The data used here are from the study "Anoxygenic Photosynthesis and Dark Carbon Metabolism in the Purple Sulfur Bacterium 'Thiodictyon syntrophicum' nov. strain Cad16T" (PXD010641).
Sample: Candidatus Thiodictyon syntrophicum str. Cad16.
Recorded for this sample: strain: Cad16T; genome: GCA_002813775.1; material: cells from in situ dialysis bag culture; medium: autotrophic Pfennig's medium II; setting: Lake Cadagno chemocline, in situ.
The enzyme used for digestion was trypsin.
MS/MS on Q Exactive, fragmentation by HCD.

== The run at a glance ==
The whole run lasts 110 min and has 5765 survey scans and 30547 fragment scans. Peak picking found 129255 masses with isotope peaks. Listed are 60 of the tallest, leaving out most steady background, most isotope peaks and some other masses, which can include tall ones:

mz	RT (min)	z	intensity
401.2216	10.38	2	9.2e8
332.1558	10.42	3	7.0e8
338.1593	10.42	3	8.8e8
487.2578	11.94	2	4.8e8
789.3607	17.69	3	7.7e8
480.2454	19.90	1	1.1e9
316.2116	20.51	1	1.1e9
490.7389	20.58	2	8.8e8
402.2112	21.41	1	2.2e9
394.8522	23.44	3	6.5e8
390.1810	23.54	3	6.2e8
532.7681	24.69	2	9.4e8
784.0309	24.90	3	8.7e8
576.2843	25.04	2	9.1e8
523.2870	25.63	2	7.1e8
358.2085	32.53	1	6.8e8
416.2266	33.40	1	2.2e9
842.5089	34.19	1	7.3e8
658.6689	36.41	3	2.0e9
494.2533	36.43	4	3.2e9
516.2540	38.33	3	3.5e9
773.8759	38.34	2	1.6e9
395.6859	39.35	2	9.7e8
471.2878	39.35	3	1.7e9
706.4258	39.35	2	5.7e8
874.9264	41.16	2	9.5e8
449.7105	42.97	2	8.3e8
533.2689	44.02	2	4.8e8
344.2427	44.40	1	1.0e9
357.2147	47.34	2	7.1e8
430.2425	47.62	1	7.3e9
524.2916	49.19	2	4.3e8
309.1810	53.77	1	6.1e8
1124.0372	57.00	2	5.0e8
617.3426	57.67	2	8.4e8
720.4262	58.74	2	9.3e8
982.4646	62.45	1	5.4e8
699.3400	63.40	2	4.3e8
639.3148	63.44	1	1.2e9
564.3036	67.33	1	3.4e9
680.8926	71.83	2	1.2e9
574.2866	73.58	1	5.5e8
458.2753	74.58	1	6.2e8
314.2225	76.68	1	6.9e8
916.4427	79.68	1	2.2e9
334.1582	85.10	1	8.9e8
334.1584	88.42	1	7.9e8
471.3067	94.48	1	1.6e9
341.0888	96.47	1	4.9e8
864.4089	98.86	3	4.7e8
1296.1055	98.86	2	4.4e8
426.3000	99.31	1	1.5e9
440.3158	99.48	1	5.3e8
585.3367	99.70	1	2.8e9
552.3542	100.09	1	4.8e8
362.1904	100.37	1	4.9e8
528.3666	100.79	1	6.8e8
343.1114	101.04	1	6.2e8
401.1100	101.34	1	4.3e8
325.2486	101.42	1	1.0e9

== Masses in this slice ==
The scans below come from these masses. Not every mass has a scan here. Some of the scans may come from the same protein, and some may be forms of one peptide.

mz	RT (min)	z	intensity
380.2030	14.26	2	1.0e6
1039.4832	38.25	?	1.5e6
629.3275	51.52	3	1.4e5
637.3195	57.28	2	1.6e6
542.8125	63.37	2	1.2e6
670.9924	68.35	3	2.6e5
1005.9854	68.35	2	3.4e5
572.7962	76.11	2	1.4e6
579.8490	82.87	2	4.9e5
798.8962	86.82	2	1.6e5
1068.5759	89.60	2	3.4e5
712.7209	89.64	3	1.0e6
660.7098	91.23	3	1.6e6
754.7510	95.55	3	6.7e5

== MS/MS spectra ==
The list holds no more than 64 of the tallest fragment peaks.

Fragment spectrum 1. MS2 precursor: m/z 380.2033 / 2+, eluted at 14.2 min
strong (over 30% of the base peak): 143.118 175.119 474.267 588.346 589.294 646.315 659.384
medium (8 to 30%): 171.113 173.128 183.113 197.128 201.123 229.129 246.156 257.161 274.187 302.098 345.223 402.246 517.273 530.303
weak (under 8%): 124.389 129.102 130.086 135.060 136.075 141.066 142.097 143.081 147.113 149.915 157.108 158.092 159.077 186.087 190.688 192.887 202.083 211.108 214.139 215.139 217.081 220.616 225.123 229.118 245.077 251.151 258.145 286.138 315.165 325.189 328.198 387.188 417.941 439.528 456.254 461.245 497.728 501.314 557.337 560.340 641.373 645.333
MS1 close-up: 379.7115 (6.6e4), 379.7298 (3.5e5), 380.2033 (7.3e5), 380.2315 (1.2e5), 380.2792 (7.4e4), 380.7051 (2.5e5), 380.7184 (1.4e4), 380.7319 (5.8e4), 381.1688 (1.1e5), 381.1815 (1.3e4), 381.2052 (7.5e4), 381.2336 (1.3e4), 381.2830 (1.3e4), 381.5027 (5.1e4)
Peptide: LGDEVAR (very strong)
Marked peaks:
mz,ion
646.32,y6+
589.29,y5+
175.12,y1+
474.27,y4+
143.12,a2+
171.11,b2+
345.22,y3+
201.12,EV-CO internal
229.13,y2-NH3+
302.10,GDE internal
246.16,y2+
158.09,y1-NH3+
258.15,a3+
245.08,DE internal
286.14,b3+
229.12,EV internal
328.20,y3-NH3+
456.25,y4-H2O+
211.11,EV-H2O internal
157.11,y1-H2O+
217.08,DE-CO internal

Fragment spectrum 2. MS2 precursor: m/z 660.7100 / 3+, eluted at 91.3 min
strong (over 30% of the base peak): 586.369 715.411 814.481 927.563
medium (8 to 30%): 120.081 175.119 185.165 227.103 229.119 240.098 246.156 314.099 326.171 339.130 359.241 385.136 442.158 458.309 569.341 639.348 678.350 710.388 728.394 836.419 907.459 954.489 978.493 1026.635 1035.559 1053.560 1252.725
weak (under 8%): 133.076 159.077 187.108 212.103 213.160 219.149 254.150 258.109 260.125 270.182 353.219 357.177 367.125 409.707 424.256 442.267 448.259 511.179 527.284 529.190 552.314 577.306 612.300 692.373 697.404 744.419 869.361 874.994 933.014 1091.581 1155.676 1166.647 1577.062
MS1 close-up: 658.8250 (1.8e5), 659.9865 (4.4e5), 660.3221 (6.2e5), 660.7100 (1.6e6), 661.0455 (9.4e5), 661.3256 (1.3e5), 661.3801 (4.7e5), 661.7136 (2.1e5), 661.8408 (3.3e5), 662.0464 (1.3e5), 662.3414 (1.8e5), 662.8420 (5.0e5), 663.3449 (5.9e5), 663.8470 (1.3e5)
Peptide: VGLTAGASAPEVLVEQVIAR (very strong)
Marked peaks:
mz,ion
715.41,y6+
814.48,y7+
586.37,y5+
927.56,y8+
246.16,y2+
458.31,y4+
954.49,b11+
175.12,y1+
1252.73,y11+
227.10,PE internal
639.35,b8-H2O+
710.39,b9-H2O+
359.24,y3+
1053.56,b12+
326.17,PEV internal
229.12,EV internal
185.17,VL-CO internal
728.39,b9+
569.34,y5-NH3+
1026.64,y9+
240.10,EQ-H2O internal
1035.56,b12-H2O+
1166.65,b13+
357.18,VEQ internal
697.40,y6-H2O+
213.16,VL internal
552.31,b7-H2O+
270.18,b3+
258.11,EQ internal
1155.68,y10+
424.26,b5-H2O+
353.22,b4-H2O+
442.27,b5+
159.08,AS internal

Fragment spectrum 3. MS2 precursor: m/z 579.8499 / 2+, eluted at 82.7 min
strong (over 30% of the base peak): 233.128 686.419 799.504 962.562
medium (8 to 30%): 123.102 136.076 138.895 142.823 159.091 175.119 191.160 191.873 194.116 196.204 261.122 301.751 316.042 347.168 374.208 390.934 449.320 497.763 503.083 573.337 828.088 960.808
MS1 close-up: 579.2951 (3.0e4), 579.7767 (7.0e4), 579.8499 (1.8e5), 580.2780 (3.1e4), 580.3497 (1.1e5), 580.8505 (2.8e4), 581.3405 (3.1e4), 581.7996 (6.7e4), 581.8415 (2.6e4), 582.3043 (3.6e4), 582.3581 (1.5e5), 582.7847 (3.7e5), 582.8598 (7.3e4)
Peptide: VPYLLILGDR (very strong)
Marked peaks:
mz,ion
686.42,y6+
962.56,y8+
233.13,PY-CO internal
799.50,y7+
261.12,PY internal
573.34,y5+
347.17,y3+
175.12,y1+
374.21,PYL internal
136.08,imm(Y)

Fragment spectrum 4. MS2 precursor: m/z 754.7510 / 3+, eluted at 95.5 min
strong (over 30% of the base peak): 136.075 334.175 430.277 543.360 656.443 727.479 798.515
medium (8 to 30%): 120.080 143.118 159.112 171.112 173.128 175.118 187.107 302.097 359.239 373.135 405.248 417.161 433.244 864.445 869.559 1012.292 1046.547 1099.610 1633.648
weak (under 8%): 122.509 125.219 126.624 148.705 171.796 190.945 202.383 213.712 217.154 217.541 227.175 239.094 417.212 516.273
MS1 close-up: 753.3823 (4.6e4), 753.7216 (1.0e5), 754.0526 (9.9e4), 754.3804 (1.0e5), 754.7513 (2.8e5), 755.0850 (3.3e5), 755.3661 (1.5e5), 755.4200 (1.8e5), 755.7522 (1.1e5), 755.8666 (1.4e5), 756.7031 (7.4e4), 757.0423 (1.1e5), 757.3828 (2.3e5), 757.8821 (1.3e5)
Peptide: VAYVTQTTLSVDDAAAIIAALR (very strong)
Marked peaks:
mz,ion
656.44,y6+
543.36,y5+
727.48,y7+
798.52,y8+
430.28,y4+
136.08,imm(Y)
334.18,b3+
359.24,y3+
1099.61,y11+
175.12,y1+
417.16,SVDD internal
143.12,a2+
159.11,SV-CO internal
187.11,SV internal
869.56,y9+
302.10,DDA internal
433.24,b4+
864.45,b8+
405.25,a4+
171.11,b2+
373.14,DDAA internal
227.18,II internal

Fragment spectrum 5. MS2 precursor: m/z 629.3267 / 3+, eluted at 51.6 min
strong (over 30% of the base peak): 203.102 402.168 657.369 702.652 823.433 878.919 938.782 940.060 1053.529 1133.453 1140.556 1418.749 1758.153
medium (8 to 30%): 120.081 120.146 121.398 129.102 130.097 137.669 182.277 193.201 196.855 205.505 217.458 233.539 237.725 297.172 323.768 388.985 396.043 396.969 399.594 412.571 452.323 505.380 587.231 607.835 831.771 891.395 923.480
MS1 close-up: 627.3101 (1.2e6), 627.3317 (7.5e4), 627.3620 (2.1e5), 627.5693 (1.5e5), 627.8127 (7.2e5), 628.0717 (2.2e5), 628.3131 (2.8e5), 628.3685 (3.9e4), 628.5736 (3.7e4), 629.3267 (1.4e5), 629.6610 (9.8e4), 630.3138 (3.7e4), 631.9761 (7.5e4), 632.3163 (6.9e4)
Peptide: no confident match

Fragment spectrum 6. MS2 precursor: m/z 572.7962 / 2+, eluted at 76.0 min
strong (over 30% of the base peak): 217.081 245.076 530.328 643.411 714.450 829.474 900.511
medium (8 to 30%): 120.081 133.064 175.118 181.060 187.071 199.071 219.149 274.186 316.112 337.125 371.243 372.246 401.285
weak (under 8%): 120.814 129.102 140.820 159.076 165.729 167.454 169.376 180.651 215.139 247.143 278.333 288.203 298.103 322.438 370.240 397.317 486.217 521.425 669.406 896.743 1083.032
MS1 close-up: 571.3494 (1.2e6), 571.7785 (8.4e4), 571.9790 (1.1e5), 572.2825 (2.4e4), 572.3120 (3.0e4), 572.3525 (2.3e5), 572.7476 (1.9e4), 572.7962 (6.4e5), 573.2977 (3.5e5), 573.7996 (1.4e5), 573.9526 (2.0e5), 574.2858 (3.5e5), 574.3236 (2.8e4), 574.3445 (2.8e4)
Peptide: DEADALELLR (very strong)
Marked peaks:
mz,ion
245.08,b2+
217.08,a2+
900.51,y8+
829.47,y7+
714.45,y6+
643.41,y5+
530.33,y4+
401.29,y3+
175.12,y1+
316.11,b3+
187.07,AD internal
298.10,b3-H2O+
288.20,y2+
159.08,AD-CO internal

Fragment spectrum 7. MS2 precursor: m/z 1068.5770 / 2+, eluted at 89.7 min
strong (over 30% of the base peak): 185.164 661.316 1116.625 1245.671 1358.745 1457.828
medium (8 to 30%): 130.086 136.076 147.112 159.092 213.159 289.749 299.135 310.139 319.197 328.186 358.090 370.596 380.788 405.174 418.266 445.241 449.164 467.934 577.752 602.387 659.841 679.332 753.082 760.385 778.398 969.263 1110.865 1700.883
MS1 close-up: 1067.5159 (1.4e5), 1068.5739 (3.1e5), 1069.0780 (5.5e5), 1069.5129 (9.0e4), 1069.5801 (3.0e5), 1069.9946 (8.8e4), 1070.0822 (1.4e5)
Peptide: LVDTSYVIENDATLAIVTAK (very strong)
Marked peaks:
mz,ion
1358.75,y13+
1245.67,y12+
1116.63,y11+
1457.83,y14+
185.16,a2+
661.32,b6-H2O+
418.27,y4+
328.19,b3+
778.40,b7+
319.20,y3+
213.16,b2+
602.39,y6+
679.33,b6+
1700.88,b16-H2O+
147.11,y1+
760.39,b7-H2O+
136.08,imm(Y)
130.09,y1-NH3+

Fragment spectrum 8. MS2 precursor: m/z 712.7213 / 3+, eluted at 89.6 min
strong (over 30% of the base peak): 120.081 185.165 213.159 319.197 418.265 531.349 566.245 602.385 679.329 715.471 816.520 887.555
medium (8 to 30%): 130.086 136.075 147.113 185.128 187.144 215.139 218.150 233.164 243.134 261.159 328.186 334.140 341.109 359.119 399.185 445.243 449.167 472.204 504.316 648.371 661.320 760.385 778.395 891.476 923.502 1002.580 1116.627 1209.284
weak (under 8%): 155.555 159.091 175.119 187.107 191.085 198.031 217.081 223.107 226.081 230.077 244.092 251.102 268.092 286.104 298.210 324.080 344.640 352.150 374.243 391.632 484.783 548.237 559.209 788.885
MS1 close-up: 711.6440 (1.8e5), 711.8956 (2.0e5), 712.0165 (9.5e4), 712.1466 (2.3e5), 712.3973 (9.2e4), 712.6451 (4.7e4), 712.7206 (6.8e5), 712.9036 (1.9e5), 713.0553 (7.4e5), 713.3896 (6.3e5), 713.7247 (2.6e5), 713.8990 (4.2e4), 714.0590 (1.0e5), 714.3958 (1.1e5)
Same neutral mass as scan 7, at another charge and at about the same time. Recurring here: that scan's b3+, b6+, b7+, y1+, y3+, y4+, y6+ and y11+.
Peptide: LVDTSYVIENDATLAIVTAK (very strong)
Marked peaks:
mz,ion
602.39,y6+
185.17,a2+
816.52,y8+
418.27,y4+
715.47,y7+
887.56,y9+
531.35,y5+
679.33,b6+
319.20,y3+
213.16,b2+
1116.63,y11+
661.32,b6-H2O+
1002.58,y10+
187.14,TL-CO internal
136.08,imm(Y)
215.14,TL internal
328.19,b3+
334.14,TSY-H2O internal
147.11,y1+
243.13,IE internal
778.40,b7+
218.15,y2+
891.48,b8+
341.11,END-H2O internal
760.39,b7-H2O+
130.09,y1-NH3+
359.12,END internal
185.13,LA internal
472.20,IEND internal
251.10,SY internal
223.11,SY-CO internal
226.08,EN-H2O internal
352.15,TSY internal
230.08,ND internal
217.08,DT internal
298.21,LAI internal
244.09,EN internal

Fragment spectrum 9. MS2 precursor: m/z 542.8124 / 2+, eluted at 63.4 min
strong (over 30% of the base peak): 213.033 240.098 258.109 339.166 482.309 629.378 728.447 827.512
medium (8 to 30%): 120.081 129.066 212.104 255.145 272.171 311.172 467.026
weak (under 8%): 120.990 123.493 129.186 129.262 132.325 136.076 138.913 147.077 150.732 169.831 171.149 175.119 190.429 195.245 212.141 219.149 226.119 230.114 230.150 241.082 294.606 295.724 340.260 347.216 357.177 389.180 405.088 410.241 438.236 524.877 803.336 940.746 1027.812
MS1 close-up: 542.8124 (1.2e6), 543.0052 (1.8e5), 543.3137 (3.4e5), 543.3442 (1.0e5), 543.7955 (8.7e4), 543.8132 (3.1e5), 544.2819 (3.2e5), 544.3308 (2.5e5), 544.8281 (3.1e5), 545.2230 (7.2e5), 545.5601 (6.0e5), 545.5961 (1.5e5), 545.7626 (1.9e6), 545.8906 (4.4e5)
Peptide: EQVVFPLPR (very strong)
Marked peaks:
mz,ion
482.31,y4+
629.38,y5+
728.45,y6+
339.17,b3-H2O+
827.51,y7+
240.10,b2-H2O+
258.11,b2+
255.15,y2-NH3+
272.17,y2+
120.08,imm(F)
357.18,b3+
241.08,b2-NH3+
438.24,b4-H2O+
175.12,y1+
230.11,a2+

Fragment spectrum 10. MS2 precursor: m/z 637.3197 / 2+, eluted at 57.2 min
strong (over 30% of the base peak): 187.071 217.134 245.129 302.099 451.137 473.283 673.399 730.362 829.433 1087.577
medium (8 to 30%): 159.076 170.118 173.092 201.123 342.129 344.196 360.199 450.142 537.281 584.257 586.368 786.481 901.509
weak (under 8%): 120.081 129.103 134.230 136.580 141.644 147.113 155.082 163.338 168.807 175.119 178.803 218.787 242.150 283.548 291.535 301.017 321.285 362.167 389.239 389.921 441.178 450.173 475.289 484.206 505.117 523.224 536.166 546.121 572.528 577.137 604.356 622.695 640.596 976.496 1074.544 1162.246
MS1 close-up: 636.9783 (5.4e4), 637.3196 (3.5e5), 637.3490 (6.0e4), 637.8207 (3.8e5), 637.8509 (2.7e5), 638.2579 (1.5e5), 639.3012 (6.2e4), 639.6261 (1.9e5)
Peptide: AEPFVPEDLEK (strong)
Marked peaks:
mz,ion
730.36,y6+
829.43,y7+
537.28,y9++
173.09,a2+
344.20,PFV internal
584.26,PEDLE internal
342.13,PED internal
976.50,y8+
120.08,imm(F)
389.24,y3+
129.10,y1-H2O+
147.11,y1+

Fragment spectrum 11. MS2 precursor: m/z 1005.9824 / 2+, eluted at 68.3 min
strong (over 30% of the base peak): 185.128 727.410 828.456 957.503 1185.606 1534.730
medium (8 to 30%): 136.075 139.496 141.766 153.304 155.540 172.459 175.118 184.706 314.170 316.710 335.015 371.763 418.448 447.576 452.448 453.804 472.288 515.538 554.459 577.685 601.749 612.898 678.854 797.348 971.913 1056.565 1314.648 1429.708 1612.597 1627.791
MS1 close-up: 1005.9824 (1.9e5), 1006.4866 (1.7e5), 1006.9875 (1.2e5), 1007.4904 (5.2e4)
Peptide: LAEYGYEEVETPQVLDR (very strong)
Marked peaks:
mz,ion
957.50,y8+
1534.73,y13+
727.41,y6+
828.46,y7+
1185.61,y10+
185.13,b2+
1314.65,y11+
136.08,imm(Y)
1056.57,y9+
314.17,b3+
175.12,y1+

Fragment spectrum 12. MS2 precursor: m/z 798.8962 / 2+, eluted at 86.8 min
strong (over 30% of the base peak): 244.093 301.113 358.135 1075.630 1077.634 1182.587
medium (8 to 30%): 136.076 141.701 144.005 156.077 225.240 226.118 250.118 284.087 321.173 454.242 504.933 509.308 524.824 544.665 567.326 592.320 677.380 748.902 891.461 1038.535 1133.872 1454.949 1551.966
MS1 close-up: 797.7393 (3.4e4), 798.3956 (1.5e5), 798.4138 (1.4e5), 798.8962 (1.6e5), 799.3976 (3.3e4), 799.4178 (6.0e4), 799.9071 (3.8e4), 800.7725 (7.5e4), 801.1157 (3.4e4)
Peptide: GQDLGSFALDAFAQR picked at isotope +1 (strong)
Marked peaks:
mz,ion
301.11,b3+
1182.59,y11+
284.09,b3-NH3+
1038.54,y9+
891.46,y8+
592.32,y5+

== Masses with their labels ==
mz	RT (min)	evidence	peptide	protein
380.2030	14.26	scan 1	LGDEVAR	thrS
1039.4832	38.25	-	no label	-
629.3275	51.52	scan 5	no label	-
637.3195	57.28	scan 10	AEPFVPEDLEK	thrS
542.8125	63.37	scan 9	EQVVFPLPR	ispH
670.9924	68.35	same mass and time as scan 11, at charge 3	LAEYGYEEVETPQVLDR	thrS
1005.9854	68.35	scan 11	LAEYGYEEVETPQVLDR	thrS
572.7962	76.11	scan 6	DEADALELLR	thrS
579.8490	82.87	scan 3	VPYLLILGDR	thrS
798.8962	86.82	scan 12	GQDLGSFALDAFAQR picked at isotope +1	thrS
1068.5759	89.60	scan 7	LVDTSYVIENDATLAIVTAK	thrS
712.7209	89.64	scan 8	LVDTSYVIENDATLAIVTAK	thrS
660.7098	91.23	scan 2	VGLTAGASAPEVLVEQVIAR	ispH
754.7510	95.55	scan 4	VAYVTQTTLSVDDAAAIIAALR	ispH

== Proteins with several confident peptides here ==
- Scans 1, 3, 6, 7, 8, 10, 11 and 12: 7 peptides of Threonine--tRNA ligase (thrS, A0A2K8UF01, Candidatus Thiodictyon). These scans cover residues 44-73, 110-120, 287-303, 592-601 and 615-636 of its 640 residues.
- Scans 2, 4 and 9: 3 peptides of 4-hydroxy-3-methylbut-2-enyl diphosphate reductase (ispH, A0A2K8U3C3, Candidatus Thiodictyon). These scans cover residues 161-182, 262-281 and 298-306 of its 316 residues.